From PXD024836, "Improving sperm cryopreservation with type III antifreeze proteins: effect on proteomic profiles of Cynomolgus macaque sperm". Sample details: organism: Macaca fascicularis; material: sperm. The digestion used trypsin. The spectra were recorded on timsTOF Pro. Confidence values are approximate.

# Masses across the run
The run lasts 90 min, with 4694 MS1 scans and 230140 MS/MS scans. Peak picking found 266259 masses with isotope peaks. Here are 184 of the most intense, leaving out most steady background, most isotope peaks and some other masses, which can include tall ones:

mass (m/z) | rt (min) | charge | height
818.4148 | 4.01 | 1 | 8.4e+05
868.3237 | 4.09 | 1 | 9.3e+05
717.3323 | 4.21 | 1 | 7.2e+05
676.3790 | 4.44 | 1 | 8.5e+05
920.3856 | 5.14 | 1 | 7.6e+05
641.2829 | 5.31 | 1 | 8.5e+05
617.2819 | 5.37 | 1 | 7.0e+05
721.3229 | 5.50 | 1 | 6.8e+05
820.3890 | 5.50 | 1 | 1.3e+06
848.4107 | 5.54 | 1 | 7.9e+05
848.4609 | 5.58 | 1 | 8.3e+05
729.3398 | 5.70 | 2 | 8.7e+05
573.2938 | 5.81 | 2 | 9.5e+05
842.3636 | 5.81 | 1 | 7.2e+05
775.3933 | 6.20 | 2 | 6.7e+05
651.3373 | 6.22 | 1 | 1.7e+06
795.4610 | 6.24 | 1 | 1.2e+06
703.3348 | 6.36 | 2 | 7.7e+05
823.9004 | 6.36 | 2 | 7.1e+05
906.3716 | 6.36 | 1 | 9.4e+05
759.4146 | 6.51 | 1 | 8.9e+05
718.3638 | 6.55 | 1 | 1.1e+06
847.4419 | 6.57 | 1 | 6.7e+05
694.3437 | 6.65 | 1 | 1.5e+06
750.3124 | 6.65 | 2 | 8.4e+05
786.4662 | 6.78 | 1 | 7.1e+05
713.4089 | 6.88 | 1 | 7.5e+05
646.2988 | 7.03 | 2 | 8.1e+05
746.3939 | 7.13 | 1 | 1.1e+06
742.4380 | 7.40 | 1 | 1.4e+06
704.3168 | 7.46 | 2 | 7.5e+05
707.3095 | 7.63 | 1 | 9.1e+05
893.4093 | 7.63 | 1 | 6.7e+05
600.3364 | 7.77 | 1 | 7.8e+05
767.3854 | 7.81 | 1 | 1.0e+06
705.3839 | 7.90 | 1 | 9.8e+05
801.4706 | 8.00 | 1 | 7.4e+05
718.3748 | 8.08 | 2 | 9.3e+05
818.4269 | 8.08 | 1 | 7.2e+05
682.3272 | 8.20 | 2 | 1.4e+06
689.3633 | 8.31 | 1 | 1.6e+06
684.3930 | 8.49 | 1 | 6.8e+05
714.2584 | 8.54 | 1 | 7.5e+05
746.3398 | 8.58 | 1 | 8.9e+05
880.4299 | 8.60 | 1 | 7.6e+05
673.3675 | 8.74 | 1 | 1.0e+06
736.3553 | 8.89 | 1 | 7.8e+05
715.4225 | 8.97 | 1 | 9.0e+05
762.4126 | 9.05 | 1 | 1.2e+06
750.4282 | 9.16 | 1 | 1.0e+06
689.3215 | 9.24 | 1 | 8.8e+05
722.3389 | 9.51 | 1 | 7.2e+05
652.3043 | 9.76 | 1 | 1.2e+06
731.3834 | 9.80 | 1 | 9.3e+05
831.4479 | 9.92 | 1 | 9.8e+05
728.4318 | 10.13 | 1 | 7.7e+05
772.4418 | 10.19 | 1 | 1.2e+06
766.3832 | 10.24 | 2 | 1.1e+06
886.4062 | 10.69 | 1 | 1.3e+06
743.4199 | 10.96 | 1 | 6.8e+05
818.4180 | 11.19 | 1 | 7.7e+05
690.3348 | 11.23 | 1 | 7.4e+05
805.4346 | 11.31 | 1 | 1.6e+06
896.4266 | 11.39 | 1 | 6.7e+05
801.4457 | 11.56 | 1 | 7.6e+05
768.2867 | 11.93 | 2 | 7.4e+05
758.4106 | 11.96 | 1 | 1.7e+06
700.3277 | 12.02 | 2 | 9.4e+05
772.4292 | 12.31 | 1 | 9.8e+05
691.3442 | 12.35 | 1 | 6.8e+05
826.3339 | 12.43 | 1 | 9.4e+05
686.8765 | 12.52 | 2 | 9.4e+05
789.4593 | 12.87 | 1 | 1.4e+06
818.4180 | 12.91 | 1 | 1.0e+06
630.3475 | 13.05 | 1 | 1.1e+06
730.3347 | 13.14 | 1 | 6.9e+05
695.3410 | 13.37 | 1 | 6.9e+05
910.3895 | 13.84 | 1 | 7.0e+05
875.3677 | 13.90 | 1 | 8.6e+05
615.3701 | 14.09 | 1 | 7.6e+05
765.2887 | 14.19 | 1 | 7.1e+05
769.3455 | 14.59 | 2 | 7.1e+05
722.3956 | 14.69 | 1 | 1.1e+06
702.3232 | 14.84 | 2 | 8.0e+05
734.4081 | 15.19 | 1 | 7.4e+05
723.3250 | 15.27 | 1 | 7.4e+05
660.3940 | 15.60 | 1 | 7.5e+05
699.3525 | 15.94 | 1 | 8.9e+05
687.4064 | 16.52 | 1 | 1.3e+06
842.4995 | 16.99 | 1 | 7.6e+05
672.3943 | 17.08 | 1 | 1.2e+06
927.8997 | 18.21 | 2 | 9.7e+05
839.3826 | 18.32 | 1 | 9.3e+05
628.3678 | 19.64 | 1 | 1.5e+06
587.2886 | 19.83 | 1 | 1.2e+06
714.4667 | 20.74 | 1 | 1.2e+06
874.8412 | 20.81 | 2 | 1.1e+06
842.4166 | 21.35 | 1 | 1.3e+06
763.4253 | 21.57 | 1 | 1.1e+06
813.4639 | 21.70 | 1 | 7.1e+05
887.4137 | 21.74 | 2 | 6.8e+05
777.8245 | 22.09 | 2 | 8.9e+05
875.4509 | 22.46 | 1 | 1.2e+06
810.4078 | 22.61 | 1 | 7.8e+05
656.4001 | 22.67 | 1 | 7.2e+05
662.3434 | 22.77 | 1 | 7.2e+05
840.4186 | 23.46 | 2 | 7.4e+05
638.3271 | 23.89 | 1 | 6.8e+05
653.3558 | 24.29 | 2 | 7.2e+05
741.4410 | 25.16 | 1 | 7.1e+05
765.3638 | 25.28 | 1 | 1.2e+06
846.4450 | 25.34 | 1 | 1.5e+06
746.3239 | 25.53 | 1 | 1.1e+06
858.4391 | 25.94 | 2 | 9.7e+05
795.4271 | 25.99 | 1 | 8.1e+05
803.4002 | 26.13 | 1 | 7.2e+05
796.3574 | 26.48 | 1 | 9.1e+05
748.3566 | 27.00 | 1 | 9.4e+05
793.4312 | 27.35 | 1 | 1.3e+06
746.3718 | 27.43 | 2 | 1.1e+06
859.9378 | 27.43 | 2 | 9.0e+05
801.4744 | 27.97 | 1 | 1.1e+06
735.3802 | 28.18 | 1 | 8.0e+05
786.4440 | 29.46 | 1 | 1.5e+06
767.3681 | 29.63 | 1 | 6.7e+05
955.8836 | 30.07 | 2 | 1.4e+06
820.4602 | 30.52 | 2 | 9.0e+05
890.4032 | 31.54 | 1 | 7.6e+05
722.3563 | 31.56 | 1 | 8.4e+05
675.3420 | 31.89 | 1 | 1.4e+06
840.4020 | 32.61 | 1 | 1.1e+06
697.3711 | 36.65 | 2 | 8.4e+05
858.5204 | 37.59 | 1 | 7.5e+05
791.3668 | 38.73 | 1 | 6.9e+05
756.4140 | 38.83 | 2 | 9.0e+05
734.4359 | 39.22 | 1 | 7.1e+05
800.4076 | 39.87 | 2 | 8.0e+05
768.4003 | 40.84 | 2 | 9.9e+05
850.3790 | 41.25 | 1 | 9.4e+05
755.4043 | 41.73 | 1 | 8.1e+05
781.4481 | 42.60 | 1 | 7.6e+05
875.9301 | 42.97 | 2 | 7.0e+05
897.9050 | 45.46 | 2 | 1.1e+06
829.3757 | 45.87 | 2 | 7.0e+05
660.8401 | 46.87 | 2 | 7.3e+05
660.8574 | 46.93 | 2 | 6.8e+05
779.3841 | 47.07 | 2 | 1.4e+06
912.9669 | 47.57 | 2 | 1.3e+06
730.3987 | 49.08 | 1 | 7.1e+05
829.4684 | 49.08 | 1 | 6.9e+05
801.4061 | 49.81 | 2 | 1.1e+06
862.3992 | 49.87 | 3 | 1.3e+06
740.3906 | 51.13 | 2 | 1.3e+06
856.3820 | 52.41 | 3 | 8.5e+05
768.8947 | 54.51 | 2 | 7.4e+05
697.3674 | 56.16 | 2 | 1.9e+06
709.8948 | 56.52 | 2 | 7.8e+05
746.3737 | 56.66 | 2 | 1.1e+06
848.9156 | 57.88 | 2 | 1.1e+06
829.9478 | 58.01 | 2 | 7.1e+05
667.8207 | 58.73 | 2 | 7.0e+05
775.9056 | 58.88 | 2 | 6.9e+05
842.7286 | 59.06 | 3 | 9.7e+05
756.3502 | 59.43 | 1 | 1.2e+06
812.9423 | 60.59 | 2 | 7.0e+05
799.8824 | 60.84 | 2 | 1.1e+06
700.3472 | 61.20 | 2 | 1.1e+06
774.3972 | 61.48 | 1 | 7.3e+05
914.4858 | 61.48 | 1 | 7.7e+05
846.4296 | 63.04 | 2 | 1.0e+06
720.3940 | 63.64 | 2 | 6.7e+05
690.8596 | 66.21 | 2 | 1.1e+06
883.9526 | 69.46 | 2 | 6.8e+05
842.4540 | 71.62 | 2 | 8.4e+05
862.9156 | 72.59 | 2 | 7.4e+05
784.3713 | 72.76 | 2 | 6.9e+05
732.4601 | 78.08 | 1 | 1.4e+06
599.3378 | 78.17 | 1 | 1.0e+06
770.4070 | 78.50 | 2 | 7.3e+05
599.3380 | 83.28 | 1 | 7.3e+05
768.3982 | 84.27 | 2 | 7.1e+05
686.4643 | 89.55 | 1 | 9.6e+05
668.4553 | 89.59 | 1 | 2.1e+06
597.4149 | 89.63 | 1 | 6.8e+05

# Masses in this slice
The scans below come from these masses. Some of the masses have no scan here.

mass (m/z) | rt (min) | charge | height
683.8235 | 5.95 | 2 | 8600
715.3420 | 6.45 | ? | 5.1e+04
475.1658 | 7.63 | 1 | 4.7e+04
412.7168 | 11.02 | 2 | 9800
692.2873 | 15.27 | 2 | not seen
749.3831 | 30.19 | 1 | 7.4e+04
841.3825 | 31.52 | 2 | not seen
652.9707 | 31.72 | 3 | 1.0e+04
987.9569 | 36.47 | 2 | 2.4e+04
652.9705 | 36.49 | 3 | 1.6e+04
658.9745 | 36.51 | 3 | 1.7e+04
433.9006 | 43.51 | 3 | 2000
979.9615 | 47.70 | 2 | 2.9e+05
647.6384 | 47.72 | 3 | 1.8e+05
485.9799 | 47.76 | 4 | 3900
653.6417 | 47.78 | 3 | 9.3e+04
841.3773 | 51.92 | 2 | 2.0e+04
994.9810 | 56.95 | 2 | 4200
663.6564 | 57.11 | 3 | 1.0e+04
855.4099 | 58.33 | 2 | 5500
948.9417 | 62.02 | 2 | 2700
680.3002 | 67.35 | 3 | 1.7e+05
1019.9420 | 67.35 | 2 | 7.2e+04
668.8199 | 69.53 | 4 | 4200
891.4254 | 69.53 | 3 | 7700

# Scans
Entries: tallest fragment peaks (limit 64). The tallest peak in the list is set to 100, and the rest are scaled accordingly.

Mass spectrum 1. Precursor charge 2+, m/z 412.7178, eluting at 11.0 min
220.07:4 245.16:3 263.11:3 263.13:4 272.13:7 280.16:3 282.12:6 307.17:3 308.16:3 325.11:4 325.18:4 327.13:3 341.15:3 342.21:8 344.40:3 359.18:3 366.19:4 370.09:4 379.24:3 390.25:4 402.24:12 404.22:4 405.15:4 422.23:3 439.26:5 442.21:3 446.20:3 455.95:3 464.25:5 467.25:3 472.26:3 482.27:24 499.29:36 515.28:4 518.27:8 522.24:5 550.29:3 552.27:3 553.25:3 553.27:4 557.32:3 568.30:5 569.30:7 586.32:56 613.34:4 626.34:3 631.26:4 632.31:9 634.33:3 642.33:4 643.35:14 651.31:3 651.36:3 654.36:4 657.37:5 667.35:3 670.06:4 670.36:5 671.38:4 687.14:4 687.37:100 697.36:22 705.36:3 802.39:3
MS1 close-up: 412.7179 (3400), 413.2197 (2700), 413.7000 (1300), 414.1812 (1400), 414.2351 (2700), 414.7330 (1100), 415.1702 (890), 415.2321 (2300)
Ion assignments: 402.24: y(3) +LNR | 499.29: y(4) +P | 586.32: y(5) +S | 687.37: y(6) +T | 272.13: y(2)-NH3 | 482.27: y(4)-NH3 | 569.30: y(5)-NH3 | 670.36: y(6)-NH3 | 518.27: b(5)-H2O | 632.31: b(6)-H2O | 404.22: precursor-NH3(2+)
Best hit: HTSPLNR
Est. probability: 45%
Other possibilities: HTSPINR (45%)
These differ only by I and L, which have the same mass.

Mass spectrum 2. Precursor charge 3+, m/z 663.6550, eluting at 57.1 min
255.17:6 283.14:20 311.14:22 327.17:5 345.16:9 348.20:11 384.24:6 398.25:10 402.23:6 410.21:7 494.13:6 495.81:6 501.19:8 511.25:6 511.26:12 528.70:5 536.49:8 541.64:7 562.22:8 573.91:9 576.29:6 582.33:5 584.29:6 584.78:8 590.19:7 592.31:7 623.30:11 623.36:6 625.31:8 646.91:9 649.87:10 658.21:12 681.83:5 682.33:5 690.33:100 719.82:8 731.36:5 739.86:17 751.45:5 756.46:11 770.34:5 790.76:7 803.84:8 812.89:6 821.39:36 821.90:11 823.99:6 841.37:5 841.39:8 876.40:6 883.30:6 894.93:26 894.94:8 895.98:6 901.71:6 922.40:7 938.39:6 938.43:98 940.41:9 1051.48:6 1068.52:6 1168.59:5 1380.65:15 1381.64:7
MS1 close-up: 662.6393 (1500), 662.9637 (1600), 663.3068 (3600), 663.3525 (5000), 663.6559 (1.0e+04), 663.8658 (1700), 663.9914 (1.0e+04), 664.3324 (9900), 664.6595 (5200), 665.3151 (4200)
Ion assignments: 623.30: y(5) | 841.39: y(7) +SM | 938.43: y(8) +P | 584.29: y(10)(2+) +TK | 690.33: y(12)(2+) +PD | 739.86: y(13)(2+) +V | 821.39: y(14)(2+) +Y | 894.93: y(15)(2+) +F | 511.25: b(4) | 681.83: y(12)-NH3(2+) | 731.36: y(13)-NH3(2+) | 812.89: y(14)-NH3(2+) | 592.31: b(5)-H2O | 283.14: internal-FY-CO | 311.14: internal-FY | 410.21: internal-FYV | 682.33: y(12)-NH3(2+) iso1
Best hit: SLFYVPDTKPSMFDVSR
Est. probability: 90%
Other possibilities: none in contention

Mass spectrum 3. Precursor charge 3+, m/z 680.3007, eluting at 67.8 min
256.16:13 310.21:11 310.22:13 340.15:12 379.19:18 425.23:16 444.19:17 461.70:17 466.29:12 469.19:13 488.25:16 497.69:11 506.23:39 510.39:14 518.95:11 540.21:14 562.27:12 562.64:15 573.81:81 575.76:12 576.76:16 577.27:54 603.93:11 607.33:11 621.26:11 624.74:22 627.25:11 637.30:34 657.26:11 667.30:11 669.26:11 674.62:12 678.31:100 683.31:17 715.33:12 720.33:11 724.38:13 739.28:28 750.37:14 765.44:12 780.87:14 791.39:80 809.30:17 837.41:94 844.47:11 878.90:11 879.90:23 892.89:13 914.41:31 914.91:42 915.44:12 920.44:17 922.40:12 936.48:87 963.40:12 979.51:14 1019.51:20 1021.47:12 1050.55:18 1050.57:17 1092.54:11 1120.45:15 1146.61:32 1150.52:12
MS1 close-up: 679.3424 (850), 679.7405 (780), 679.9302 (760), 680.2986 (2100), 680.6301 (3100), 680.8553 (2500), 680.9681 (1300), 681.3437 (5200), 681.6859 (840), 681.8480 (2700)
Ion assignments: 506.23: y(4) | 577.27: y(5) +A | 678.31: y(6) +T | 791.39: y(7) +L | 920.44: y(8) +E | 1019.51: y(9) +V | 963.40: y(17)(2+) | 624.74: b(11)(2+) | 914.41: y(17)-H3PO4(2+) | 922.40: b(9)-H3PO4 | 461.70: b(9)-H3PO4(2+) | 1021.47: b(10)-H3PO4 | 575.76: b(11)-H3PO4(2+) | 674.62: precursor-NH3(3+) | 914.91: y(17)-H3PO4(2+) iso1
Best hit: IAS(+79.97)EMAHEAVELTAAEMR
Est. probability: 75%
Other possibilities: none in contention

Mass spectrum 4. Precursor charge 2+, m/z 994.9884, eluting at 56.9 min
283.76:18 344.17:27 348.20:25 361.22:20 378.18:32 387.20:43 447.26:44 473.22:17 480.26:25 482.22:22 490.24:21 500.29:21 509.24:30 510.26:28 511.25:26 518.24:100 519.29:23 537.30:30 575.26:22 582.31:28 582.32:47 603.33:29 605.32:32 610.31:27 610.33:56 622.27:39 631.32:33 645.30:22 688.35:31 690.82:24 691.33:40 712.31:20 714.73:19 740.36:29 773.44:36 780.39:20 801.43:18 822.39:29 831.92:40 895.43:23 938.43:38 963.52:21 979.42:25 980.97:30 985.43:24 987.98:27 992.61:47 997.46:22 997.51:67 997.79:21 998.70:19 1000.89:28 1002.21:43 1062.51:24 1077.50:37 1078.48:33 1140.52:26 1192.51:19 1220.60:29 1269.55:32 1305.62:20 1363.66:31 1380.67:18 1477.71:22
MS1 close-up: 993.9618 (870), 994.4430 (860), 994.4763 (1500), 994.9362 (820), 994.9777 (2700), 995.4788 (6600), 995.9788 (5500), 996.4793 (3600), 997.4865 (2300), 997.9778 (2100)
Ion assignments: 361.22: y(3) +VSR | 938.43: y(8) | 511.25: b(4) | 610.33: b(5) +V | 822.39: b(7) +PD | 582.32: a(5)
Best hit: SLFYVPDTKPSMFDVSR
Est. probability: 90%
Other possibilities: none in contention

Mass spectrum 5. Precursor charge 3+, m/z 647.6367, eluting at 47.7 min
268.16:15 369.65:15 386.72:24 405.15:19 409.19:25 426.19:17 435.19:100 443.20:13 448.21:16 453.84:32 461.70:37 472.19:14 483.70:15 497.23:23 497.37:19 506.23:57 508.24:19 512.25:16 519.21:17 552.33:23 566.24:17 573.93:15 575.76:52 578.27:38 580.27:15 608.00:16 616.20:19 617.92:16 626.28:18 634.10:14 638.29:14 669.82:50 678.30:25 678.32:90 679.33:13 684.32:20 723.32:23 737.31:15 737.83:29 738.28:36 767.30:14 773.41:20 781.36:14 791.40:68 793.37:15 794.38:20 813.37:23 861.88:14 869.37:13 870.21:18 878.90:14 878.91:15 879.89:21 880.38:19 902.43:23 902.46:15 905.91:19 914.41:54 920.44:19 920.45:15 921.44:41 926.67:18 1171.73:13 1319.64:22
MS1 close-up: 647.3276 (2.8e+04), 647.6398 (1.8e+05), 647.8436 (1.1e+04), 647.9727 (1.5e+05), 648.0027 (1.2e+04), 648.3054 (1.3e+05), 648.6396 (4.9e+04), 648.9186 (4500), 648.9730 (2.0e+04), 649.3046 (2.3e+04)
Ion assignments: 435.19: y(3) +EMR | 506.23: y(4) +A | 678.32: y(6) +TA | 791.40: y(7) +L | 920.45: y(8) +E | 669.82: y(12)(2+) | 878.90: y(16)(2+) | 914.41: y(17)(2+) +A | 426.19: b(8)(2+) | 461.70: b(9)(2+) +A | 575.76: b(11)(2+) +VE | 773.41: y(7)-H2O | 902.43: y(8)-H2O | 905.91: y(17)-NH3(2+)
Best hit: IASEMAHE(-18.01)AVELTAAEMR
Est. probability: 70%
Other possibilities: IASEMAHEAVE(-18.01)LTAAEMR (5%)
Same sequence; the site is what is uncertain.

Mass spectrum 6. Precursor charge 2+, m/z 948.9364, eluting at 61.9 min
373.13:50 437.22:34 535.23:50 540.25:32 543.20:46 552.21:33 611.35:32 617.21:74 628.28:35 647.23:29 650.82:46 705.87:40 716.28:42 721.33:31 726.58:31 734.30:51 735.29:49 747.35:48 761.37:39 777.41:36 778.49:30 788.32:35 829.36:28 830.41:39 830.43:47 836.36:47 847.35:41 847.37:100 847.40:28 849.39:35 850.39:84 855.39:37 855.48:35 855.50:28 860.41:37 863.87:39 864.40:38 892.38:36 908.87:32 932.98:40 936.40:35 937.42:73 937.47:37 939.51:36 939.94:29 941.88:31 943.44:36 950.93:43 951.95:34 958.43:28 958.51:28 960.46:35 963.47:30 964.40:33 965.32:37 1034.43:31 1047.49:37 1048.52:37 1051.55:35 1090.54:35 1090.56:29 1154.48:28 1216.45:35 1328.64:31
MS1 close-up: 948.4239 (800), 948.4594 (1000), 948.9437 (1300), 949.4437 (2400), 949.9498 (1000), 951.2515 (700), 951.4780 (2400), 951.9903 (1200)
Ion assignments: 937.42: y(8) | 847.37: b(8) | 960.46: b(9) +I | 1047.49: b(10) +S | 716.28: b(7)-H2O | 829.36: b(8)-H2O | 939.94: precursor-H2O(2+)
Best hit: FDGGEEVLISGEFNDLR
Est. probability: 90%
Other possibilities: none in contention

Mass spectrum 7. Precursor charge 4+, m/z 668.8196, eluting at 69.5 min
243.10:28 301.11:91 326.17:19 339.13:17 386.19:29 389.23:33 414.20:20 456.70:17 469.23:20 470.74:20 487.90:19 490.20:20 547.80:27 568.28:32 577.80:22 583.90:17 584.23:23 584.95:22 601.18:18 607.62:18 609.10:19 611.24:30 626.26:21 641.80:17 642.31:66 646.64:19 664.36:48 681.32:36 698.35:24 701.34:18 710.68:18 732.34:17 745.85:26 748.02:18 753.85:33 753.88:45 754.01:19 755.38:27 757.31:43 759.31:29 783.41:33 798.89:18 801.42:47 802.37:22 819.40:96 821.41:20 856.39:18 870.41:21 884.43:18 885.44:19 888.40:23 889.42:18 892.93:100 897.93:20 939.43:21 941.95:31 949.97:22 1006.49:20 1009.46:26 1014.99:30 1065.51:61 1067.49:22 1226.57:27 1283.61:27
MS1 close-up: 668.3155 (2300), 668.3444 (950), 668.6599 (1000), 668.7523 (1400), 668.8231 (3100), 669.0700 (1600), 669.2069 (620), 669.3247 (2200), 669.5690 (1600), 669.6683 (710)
Ion assignments: 389.23: y(3) +IEK | 664.36: y(5) +FQ | 801.42: y(6) +H | 641.80: y(10)(2+) | 698.35: y(11)(2+) +L | 819.40: y(13)(2+) +NQ | 892.93: y(14)(2+) +F | 301.11: b(3) +DGQ | 414.20: b(4) +L | 888.40: b(8) | 783.41: y(6)-H2O | 568.28: y(9)-H2O(2+) | 753.88: y(12)-NH3(2+) | 884.43: y(14)-NH3(2+) | 757.31: b(7)-H2O | 870.41: b(8)-H2O
Best hit: DGQLMTELFNQLESQHHFQIEK
Est. probability: 90%
Other possibilities: none in contention

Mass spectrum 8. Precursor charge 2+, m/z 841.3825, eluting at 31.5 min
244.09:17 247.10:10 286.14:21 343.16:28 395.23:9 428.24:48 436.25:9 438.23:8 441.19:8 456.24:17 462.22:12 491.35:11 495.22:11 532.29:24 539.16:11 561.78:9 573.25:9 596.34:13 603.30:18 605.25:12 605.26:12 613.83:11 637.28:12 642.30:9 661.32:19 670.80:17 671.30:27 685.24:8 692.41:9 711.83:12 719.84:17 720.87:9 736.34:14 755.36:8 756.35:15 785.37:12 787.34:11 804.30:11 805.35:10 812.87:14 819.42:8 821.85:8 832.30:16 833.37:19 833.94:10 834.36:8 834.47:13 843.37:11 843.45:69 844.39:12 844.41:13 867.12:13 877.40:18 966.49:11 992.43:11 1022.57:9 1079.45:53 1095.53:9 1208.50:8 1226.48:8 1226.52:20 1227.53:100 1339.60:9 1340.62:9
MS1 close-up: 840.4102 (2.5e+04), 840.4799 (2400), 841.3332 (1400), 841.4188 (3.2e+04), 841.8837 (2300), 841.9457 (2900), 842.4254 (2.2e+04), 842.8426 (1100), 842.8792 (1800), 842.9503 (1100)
Ion assignments: 395.23: y(3) +FTK | 532.29: y(4) +H | 661.32: y(5) +E | 877.40: y(7) +ES | 992.43: y(8) +D | 1079.45: y(9) +S | 1226.52: y(10) +F | 1339.60: y(11) +L | 719.84: y(12)(2+) +V | 755.36: y(13)(2+) +A | 812.87: y(14)(2+) +D | 244.09: b(3) +GDA | 343.16: b(4) +V | 456.24: b(5) +L | 603.30: b(6) +F | 1208.50: y(10)-H2O | 605.26: y(10)-NH3(2+) | 438.23: b(5)-H2O | 787.34: b(8)-H2O | 428.24: a(5) | 286.14: internal-DAV
Best hit: GDAVLFSDESEHFTK
Est. probability: 99%
Other possibilities: none in contention

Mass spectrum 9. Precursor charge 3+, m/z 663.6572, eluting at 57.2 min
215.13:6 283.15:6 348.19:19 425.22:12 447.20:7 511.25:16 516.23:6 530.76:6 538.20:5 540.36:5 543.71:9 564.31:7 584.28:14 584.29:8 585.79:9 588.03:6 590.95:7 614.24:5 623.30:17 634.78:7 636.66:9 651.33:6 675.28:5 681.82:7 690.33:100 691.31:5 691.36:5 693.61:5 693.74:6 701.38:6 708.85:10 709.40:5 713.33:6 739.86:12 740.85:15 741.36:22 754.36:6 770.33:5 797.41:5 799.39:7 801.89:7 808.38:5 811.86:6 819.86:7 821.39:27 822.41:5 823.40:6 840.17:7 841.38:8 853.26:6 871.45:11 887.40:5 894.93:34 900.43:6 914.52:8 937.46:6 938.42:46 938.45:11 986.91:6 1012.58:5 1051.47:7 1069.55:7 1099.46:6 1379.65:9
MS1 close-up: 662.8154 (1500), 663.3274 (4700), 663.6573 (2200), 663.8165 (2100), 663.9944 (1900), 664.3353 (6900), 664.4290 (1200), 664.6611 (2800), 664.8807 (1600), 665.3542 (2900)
The same precursor as scan 2 and at about the same time. The peaks in common include scan 2's y(5), y(7), y(8), y(10)(2+), y(12)(2+), y(13)(2+), y(14)(2+) and y(15)(2+).
Ion assignments: 623.30: y(5) | 754.36: y(6) +M | 841.38: y(7) +S | 938.45: y(8) +P | 584.29: y(10)(2+) +TK | 1379.65: y(12) +PD | 690.33: y(12)(2+) | 739.86: y(13)(2+) +V | 821.39: y(14)(2+) +Y | 894.93: y(15)(2+) +F | 348.19: b(3) +SLF | 511.25: b(4) +Y | 822.41: b(7) +VPD | 681.82: y(12)-NH3(2+)
Best hit: SLFYVPDTKPSMFDVSR
Est. probability: 99%
Other possibilities: none in contention

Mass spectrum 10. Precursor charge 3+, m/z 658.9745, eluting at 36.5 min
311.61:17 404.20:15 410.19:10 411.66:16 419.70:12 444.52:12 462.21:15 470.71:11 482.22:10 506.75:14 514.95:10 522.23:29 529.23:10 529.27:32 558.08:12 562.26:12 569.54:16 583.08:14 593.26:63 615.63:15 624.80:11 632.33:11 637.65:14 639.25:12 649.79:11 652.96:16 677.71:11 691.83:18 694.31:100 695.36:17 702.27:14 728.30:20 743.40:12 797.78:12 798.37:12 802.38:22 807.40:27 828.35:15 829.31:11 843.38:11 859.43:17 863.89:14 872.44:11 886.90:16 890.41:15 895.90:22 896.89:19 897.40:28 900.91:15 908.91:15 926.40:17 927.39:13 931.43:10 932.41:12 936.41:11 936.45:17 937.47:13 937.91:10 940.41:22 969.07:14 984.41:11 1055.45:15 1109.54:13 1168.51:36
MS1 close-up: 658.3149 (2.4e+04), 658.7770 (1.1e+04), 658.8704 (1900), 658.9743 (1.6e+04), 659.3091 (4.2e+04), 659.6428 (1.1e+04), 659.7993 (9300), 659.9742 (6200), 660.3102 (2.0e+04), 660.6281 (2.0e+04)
Ion assignments: 522.23: y(4) | 593.26: y(5) +A | 694.31: y(6) +T | 807.40: y(7) +L | 404.20: y(7)(2+) | 936.45: y(8) +E | 895.90: y(16)(2+) | 931.43: y(17)(2+) +A | 940.41: b(9) | 470.71: b(9)(2+) | 1168.51: b(11) +VE | 691.83: b(13)(2+) +LT | 900.91: b(17)(2+) | 529.27: y(5)-CH4SO | 743.40: y(7)-CH4SO | 872.44: y(8)-CH4SO | 843.38: y(15)-H2O(2+) | 886.90: y(16)-H2O(2+) | 652.96: precursor-H2O(3+)
Best hit: IASEMAHEAVELTAAEM(+15.99)R
Est. probability: 99%
Other possibilities: none in contention

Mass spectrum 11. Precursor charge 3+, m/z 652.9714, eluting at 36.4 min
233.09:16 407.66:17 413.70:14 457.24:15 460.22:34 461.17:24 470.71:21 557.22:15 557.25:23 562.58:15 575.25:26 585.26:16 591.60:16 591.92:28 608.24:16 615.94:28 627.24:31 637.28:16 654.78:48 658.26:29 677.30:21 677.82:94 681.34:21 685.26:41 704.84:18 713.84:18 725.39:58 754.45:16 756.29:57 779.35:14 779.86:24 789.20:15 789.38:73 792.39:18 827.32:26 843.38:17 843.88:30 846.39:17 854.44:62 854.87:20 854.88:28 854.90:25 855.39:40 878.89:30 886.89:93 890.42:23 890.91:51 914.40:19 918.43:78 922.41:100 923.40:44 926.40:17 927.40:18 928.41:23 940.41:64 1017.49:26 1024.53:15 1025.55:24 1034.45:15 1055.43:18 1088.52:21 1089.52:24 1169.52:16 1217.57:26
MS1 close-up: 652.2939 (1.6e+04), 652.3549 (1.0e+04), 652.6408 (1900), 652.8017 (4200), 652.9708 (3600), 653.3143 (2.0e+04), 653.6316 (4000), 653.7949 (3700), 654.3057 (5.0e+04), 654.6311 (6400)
Compared with scan 10, the neutral mass is about 18.01 Da lighter. Shared peaks include scan 10's b(9) and b(9)(2+). Shifted by that mass, divided by the ion's charge: scan 10's y(5) to 575.25, y(7) to 789.38, y(8) to 918.43, y(16)(2+) to 886.89, y(17)(2+) to 922.41.
Ion assignments: 575.25: y(5) | 789.38: y(7) +LT | 918.43: y(8) +E | 1017.49: y(9) +V | 1088.52: y(10) +A | 1217.57: y(11) +E | 677.82: y(12)(2+) +H | 843.38: y(15)(2+) +EMA | 886.89: y(16)(2+) +S | 591.60: y(16)(3+) | 922.41: y(17)(2+) +A | 940.41: b(9) | 470.71: b(9)(2+) | 557.25: y(5)-H2O | 1024.53: y(10)-CH4SO | 890.42: y(17)-CH4SO(2+) | 585.26: b(6)-H2O | 843.88: y(15)(2+) iso1 | 1089.52: y(10) iso1
Best hit: IASEMAHEAVELTAAE(-18.01)M(+15.99)R
Est. probability: 75%
Other possibilities: IASEMAHEAVELT(-18.01)AAEM(+15.99)R (10%)
Same sequence; the site is what is uncertain.

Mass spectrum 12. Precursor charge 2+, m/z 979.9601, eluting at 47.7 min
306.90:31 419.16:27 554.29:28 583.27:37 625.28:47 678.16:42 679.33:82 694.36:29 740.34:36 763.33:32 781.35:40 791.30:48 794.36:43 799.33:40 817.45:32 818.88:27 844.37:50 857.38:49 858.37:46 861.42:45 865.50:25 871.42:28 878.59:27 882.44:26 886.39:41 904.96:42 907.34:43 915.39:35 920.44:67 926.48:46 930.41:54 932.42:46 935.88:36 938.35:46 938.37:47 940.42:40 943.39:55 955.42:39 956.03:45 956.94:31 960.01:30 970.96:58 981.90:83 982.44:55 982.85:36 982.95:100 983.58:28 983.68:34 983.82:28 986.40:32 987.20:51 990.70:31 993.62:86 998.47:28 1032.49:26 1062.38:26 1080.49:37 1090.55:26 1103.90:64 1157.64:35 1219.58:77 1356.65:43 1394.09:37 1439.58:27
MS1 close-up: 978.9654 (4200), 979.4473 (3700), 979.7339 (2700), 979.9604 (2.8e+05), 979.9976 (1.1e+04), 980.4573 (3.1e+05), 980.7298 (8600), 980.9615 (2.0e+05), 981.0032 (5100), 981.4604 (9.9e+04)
Ion assignments: 920.44: y(8) | 1090.55: y(10) +AV | 1219.58: y(11) +E | 1356.65: y(12) +H | 844.37: y(15)(2+) +EMA | 740.34: b(7) | 940.42: b(9) +EA | 970.96: precursor-H2O(2+)
Best hit: IASEMAHEAVELTAAEMR
Est. probability: 90%
Other possibilities: none in contention

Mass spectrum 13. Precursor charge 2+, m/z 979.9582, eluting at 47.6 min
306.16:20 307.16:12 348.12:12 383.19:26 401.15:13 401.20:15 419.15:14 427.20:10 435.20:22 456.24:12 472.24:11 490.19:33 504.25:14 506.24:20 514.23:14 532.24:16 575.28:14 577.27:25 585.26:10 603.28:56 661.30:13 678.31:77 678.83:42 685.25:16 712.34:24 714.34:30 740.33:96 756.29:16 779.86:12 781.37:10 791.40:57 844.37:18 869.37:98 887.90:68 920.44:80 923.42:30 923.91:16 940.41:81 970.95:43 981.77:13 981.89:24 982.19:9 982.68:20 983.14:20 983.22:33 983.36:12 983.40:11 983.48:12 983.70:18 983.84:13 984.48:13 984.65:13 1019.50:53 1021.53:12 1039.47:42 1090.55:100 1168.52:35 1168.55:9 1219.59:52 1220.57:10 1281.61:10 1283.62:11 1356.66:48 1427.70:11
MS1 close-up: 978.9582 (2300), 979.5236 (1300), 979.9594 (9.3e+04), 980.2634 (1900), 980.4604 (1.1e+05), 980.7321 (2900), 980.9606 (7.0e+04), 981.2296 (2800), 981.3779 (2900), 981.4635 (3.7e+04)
Same precursor as scan 12 and at about the same time. The peaks in common include that scan's b(7), b(9), y(8), y(10), y(11) and y(12).
Ion assignments: 306.16: y(2) +MR | 435.20: y(3) +E | 506.24: y(4) +A | 577.27: y(5) +A | 678.31: y(6) +T | 791.40: y(7) +L | 920.44: y(8) +E | 1019.50: y(9) +V | 1090.55: y(10) +A | 1219.59: y(11) +E | 1356.66: y(12) +H | 678.83: y(12)(2+) | 1427.70: y(13) +A | 714.34: y(13)(2+) | 779.86: y(14)(2+) +M | 887.90: y(16)(2+) +SE | 923.42: y(17)(2+) +A | 401.20: b(4) | 532.24: b(5) +M | 603.28: b(6) +A | 740.33: b(7) +H | 869.37: b(8) +E | 940.41: b(9) +A | 1039.47: b(10) +V | 1168.52: b(11) +E | 1281.61: b(12) +L | 661.30: y(6)-NH3 | 383.19: b(4)-H2O | 514.23: b(5)-H2O | 585.26: b(6)-H2O | 504.25: a(5) | 575.28: a(6) | 712.34: a(7) | 970.95: precursor-H2O(2+) | 348.12: internal-SEM
Best hit: IASEMAHEAVELTAAEMR
Est. probability: 99%
Other possibilities: none in contention

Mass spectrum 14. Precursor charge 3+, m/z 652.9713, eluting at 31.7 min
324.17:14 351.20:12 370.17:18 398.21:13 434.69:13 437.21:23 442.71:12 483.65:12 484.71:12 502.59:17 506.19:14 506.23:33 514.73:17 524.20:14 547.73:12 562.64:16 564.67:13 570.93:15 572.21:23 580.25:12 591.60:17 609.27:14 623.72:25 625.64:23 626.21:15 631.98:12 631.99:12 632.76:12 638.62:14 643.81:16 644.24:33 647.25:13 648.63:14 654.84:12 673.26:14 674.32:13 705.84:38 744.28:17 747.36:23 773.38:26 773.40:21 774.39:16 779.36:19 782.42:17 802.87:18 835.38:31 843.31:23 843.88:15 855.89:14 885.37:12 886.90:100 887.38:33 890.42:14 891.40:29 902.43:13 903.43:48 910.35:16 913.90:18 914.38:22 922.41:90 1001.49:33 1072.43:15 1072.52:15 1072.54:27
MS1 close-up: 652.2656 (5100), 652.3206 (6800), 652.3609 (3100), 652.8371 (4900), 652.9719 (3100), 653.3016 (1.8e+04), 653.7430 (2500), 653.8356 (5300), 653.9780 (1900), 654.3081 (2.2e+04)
Ion assignments: 773.40: y(7) | 902.43: y(8) +E | 1001.49: y(9) +V | 1072.54: y(10) +A | 886.90: y(16)(2+) | 591.60: y(16)(3+) | 922.41: y(17)(2+) +A | 885.37: b(8) | 442.71: y(8)-H2O(2+) | 890.42: y(17)-CH4SO(2+) | 913.90: y(17)-NH3(2+) | 437.21: internal-HEAV
Best hit: IASEM(+15.99)AHEAVELT(-18.01)AAEMR
Est. probability: 30%
Other possibilities: none in contention

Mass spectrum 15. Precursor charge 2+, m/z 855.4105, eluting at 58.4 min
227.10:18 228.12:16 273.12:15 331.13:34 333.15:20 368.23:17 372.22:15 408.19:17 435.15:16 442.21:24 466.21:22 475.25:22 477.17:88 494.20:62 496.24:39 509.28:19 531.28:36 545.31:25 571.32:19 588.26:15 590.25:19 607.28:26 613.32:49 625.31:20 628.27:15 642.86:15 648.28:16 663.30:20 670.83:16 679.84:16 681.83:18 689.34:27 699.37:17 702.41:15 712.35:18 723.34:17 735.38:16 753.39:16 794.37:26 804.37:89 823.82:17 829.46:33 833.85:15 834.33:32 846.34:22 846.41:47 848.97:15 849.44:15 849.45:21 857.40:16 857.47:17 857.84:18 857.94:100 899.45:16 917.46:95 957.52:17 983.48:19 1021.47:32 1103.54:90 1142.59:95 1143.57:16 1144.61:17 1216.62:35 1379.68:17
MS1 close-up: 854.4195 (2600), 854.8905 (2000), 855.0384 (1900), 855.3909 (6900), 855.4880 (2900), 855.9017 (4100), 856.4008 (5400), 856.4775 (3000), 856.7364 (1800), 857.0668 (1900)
Ion assignments: 531.28: y(5) | 689.34: y(7) +GT | 804.37: y(8) +D | 917.46: y(9) +I | 1103.54: y(10) +W | 1216.62: y(11) +I | 1379.68: y(12) +Y | 331.13: b(3) +QAM | 494.20: b(4) +Y | 607.28: b(5) +I | 1021.47: b(8) +WID | 899.45: y(9)-H2O | 681.83: y(12)-NH3(2+) | 477.17: b(4)-NH3 | 590.25: b(5)-NH3 | 466.21: a(4) | 846.41: precursor-H2O(2+) | 408.19: internal-MYI
Best hit: QAMYIWIDGTGEGLR
Est. probability: 99%
Other possibilities: none in contention

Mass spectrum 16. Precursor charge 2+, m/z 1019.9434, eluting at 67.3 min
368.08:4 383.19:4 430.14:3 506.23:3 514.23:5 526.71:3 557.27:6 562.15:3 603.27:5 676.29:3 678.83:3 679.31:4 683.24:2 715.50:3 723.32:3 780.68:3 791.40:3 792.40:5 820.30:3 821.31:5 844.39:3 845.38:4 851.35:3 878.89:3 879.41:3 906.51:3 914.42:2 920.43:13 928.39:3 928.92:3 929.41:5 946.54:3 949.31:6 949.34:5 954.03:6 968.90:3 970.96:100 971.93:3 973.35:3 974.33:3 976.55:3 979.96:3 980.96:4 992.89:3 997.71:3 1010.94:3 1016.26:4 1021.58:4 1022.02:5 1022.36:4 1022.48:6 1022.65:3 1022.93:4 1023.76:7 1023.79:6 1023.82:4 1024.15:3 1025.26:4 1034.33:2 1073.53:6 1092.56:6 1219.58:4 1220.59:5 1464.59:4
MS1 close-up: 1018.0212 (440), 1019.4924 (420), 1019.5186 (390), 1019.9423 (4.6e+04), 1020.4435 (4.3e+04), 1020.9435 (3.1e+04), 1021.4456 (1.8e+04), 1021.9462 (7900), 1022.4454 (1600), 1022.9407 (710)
Relative to scan 12, this peptide measures about 79.97 Da heavier. The peaks in common include that scan's y(8) and y(11). Shifted by that mass: that scan's b(7) to 820.30.
Ion assignments: 506.23: y(4) | 791.40: y(7) +LTA | 920.43: y(8) +E | 1219.58: y(11) +EAV | 678.83: y(12)(2+) +H | 844.39: y(15)(2+) +EMA | 683.24: b(6) | 820.30: b(7) +H | 949.34: b(8) +E | 1073.53: y(10)-NH3 | 878.89: y(16)-H3PO4(2+) | 914.42: y(17)-H3PO4(2+) | 383.19: b(4)-H3PO4 | 514.23: b(5)-H3PO4 | 851.35: b(8)-H3PO4 | 970.96: precursor-H3PO4(2+) | 1010.94: precursor-H2O(2+) | 1220.59: y(11) iso1
Best hit: IAS(+79.97)EMAHEAVELTAAEMR
Est. probability: 95%
Other possibilities: none in contention

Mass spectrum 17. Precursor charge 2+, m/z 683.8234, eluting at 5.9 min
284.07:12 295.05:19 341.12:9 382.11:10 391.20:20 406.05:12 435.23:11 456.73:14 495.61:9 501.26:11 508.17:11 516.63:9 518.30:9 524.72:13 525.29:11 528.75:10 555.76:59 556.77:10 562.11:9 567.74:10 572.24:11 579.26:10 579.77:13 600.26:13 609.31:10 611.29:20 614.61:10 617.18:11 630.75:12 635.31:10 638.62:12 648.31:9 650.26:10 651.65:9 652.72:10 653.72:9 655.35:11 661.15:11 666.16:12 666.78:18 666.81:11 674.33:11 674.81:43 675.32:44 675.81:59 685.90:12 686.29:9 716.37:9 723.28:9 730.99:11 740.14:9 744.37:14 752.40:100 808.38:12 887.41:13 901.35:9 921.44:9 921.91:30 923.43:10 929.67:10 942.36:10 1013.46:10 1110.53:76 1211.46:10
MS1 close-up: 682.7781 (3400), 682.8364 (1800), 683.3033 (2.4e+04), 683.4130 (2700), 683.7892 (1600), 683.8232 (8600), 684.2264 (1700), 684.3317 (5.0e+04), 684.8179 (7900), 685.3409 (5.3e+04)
Ion assignments: 518.30: y(4) | 655.35: y(5) +H | 752.40: y(6) +P | 456.73: y(7)(2+) +C(+57.02) | 1013.46: y(8) +T | 1110.53: y(9) +P | 555.76: y(9)(2+) | 501.26: y(4)-NH3 | 611.29: y(10)-NH3(2+) | 674.81: precursor-H2O(2+) | 675.32: precursor-NH3(2+) | 675.81: precursor-NH3(2+) iso1
Best hit: QQPTC(+57.02)PHELTR
Est. probability: 98%
Other possibilities: none in contention

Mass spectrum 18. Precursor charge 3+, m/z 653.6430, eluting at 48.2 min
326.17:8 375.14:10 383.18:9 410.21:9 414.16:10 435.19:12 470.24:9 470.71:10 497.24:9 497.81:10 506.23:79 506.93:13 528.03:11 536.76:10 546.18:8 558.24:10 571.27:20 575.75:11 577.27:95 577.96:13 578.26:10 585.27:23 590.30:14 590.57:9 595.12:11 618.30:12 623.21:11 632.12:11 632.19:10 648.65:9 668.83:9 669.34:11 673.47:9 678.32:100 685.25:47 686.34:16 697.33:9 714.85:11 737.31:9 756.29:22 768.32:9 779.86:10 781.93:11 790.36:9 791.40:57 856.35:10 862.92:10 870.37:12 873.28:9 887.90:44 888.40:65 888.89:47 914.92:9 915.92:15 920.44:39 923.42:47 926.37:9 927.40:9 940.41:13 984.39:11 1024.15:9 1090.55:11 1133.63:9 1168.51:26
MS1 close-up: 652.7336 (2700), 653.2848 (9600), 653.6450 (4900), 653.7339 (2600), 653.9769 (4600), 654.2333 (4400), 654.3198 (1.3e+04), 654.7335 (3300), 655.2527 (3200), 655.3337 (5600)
Same neutral mass as scan 12, at another charge and at about the same time. The peaks in common include that scan's b(9), y(8) and y(10).
Ion assignments: 435.19: y(3) +EMR | 506.23: y(4) +A | 577.27: y(5) +A | 678.32: y(6) +T | 791.40: y(7) +L | 920.44: y(8) +E | 1090.55: y(10) +AV | 779.86: y(14)(2+) | 887.90: y(16)(2+) +SE | 923.42: y(17)(2+) +A | 940.41: b(9) | 470.71: b(9)(2+) | 1168.51: b(11) +VE | 914.92: y(17)-NH3(2+) | 383.18: b(4)-H2O | 585.27: b(6)-H2O | 575.75: b(11)-H2O(2+) | 888.40: y(16)(2+) iso1
Best hit: IASEMAHEAVELTAAEMR
Est. probability: 99%
Other possibilities: none in contention

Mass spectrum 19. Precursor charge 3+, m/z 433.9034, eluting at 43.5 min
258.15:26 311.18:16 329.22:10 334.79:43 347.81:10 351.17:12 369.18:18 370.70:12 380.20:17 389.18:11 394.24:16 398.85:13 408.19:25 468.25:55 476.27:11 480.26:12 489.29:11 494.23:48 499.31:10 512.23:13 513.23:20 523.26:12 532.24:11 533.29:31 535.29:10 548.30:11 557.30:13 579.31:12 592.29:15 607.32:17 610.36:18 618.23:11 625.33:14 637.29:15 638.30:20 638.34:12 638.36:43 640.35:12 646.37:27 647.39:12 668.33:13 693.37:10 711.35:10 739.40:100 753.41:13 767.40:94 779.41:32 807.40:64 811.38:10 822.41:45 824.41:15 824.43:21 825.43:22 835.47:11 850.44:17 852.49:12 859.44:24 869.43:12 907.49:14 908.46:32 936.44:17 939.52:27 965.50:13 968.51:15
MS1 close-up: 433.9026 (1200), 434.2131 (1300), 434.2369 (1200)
Ion assignments: 476.27: y(4) | 533.29: y(5) +G | 646.37: y(6) +L | 824.43: b(7) | 329.22: y(3)-H2O | 548.30: y(10)-H2O(2+) | 807.40: b(7)-NH3 | 936.44: b(8)-NH3 | 468.25: b(8)-H2O(2+) | 258.15: a(2)
Best hit: WVRPDLGELSK
Est. probability: 30%
Other possibilities: none in contention

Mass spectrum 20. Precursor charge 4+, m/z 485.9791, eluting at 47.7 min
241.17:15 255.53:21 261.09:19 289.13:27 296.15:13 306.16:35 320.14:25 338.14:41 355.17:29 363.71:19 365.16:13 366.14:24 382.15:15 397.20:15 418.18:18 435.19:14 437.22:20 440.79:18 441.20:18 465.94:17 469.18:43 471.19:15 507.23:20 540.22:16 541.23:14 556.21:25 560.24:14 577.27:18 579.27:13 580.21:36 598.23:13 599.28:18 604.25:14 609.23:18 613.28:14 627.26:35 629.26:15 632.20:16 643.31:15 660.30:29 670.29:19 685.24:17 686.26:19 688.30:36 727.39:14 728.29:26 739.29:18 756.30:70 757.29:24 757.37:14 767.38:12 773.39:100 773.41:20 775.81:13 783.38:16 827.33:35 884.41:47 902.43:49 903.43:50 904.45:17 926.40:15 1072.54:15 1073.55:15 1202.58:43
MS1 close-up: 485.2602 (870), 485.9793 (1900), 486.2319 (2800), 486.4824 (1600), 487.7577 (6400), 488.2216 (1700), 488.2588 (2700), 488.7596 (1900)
Ion assignments: 306.16: y(2) +MR | 577.27: y(5) +AAE | 660.30: y(6) +T(-18.01) | 773.39: y(7) +L | 902.43: y(8) +E | 1072.54: y(10) +AV | 435.19: b(8)(2+) | 289.13: y(2)-NH3 | 418.18: y(3)-NH3 | 560.24: y(5)-NH3 | 884.41: y(8)-H2O | 338.14: internal-AHE | 469.18: internal-EMAH | 903.43: y(8) iso1
Best hit: IASEMAHEAVELT(-18.01)AAEMR
Est. probability: 40%
Other possibilities: none in contention

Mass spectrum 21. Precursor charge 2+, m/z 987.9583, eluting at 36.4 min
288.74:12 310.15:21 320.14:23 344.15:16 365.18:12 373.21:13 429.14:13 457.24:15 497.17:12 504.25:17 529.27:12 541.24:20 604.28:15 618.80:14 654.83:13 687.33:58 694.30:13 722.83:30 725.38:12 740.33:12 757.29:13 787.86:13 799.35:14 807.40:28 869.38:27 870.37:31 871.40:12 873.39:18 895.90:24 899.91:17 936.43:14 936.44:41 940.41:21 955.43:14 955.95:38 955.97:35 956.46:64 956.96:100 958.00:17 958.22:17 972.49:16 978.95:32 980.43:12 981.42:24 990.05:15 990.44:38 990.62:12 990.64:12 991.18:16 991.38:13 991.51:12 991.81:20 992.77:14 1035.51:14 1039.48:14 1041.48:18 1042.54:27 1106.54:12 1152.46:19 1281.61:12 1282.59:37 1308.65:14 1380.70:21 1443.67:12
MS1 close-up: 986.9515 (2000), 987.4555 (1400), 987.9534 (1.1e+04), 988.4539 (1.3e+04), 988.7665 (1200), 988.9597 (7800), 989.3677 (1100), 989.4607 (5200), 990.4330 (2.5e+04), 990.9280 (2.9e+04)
The same neutral mass as scan 10, at another charge and at about the same time. Recurring here: that scan's b(9), y(6), y(7), y(8) and y(16)(2+).
Ion assignments: 694.30: y(6) | 807.40: y(7) +L | 936.44: y(8) +E | 1035.51: y(9) +V | 1106.54: y(10) +A | 1443.67: y(13) +AHE | 787.86: y(14)(2+) +M | 895.90: y(16)(2+) +SE | 740.33: b(7) | 869.38: b(8) +E | 940.41: b(9) +A | 1039.48: b(10) +V | 1281.61: b(12) +EL | 529.27: y(5)-CH4SO | 1042.54: y(10)-CH4SO | 1308.65: y(12)-CH4SO | 978.95: precursor-H2O(2+)
Best hit: IASEMAHEAVELTAAEM(+15.99)R
Est. probability: 99%
Other possibilities: none in contention

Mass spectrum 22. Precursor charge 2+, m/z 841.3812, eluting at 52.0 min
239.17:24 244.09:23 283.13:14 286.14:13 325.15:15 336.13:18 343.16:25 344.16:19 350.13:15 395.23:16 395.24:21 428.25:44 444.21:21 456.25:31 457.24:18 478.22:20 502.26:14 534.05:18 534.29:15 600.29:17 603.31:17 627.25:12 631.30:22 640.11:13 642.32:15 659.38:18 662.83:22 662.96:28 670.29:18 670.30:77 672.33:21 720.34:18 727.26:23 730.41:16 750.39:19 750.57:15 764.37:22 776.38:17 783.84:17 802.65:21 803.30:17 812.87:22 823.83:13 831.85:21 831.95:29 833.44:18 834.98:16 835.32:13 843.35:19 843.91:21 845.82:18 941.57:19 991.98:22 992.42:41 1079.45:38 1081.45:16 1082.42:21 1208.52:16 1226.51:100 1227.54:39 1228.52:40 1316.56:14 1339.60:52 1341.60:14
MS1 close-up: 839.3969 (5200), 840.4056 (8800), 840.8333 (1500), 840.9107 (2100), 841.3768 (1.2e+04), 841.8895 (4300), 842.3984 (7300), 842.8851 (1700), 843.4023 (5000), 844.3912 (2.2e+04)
The same precursor as scan 8, but 20 min later. The peaks in common include scan 8's b(5), b(6), y(3), y(8), y(9), y(10), y(11) and y(14)(2+).
Ion assignments: 395.23: y(3) +FTK | 992.42: y(8) | 1079.45: y(9) +S | 1226.51: y(10) +F | 1339.60: y(11) +L | 670.30: y(11)(2+) | 812.87: y(14)(2+) +DAV | 244.09: b(3) +GDA | 343.16: b(4) +V | 456.25: b(5) +L | 603.31: b(6) +F | 1208.52: y(10)-H2O | 325.15: b(4)-H2O | 672.33: b(7)-H2O | 428.25: a(5)
Best hit: GDAVLFSDESEHFTK
Est. probability: 99%
Other possibilities: none in contention

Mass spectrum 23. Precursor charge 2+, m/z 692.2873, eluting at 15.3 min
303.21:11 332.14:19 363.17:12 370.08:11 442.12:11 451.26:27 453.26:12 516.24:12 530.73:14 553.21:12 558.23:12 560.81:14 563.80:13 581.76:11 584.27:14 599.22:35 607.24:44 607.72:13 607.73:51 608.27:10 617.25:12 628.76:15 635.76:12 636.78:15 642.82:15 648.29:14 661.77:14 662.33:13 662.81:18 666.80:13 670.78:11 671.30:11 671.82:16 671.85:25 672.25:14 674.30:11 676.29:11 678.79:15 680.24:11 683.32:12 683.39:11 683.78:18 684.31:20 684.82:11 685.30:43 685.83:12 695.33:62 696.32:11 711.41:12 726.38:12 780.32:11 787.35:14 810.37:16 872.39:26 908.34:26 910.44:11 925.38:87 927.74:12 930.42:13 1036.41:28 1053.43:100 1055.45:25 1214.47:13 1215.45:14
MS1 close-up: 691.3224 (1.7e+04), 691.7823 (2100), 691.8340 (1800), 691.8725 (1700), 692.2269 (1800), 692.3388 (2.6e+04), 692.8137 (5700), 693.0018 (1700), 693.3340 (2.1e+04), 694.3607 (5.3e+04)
Ion assignments: 451.26: y(3) +YLR | 695.33: y(5) +ED | 925.38: y(7) +DD | 1053.43: y(8) +Q | 607.24: y(9)(2+) +C(+57.02) | 1036.41: y(8)-NH3 | 683.78: precursor-NH3(2+) | 607.73: y(9)(2+) iso1
Best hit: VAC(+57.02)QDDEDYLR
Est. probability: 99%
Other possibilities: none in contention

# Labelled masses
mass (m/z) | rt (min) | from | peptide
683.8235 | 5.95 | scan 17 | QQPTC(+57.02)PHELTR
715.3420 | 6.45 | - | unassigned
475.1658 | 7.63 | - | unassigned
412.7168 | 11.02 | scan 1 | HTSPLNR (I or L uncertain)
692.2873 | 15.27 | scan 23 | VAC(+57.02)QDDEDYLR
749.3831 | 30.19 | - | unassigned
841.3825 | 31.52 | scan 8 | GDAVLFSDESEHFTK
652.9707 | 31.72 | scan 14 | IASEM(+15.99)AHEAVELT(-18.01)AAEMR (only a guess)
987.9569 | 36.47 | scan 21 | IASEMAHEAVELTAAEM(+15.99)R
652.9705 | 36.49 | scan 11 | IASEMAHEAVELTAAE(-18.01)M(+15.99)R (site uncertain)
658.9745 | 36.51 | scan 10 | IASEMAHEAVELTAAEM(+15.99)R
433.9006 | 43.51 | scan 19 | WVRPDLGELSK (only a guess)
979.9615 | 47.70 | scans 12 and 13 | IASEMAHEAVELTAAEMR
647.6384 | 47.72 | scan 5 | IASEMAHE(-18.01)AVELTAAEMR (uncertain)
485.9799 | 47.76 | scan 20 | IASEMAHEAVELT(-18.01)AAEMR (only a guess)
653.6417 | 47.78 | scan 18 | IASEMAHEAVELTAAEMR
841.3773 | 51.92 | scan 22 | GDAVLFSDESEHFTK
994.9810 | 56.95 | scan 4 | SLFYVPDTKPSMFDVSR
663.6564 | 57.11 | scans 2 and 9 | SLFYVPDTKPSMFDVSR
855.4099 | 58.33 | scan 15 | QAMYIWIDGTGEGLR
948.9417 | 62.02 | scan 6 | FDGGEEVLISGEFNDLR
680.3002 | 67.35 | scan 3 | IAS(+79.97)EMAHEAVELTAAEMR (uncertain)
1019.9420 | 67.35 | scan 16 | IAS(+79.97)EMAHEAVELTAAEMR
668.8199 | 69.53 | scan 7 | DGQLMTELFNQLESQHHFQIEK
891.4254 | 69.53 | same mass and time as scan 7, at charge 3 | DGQLMTELFNQLESQHHFQIEK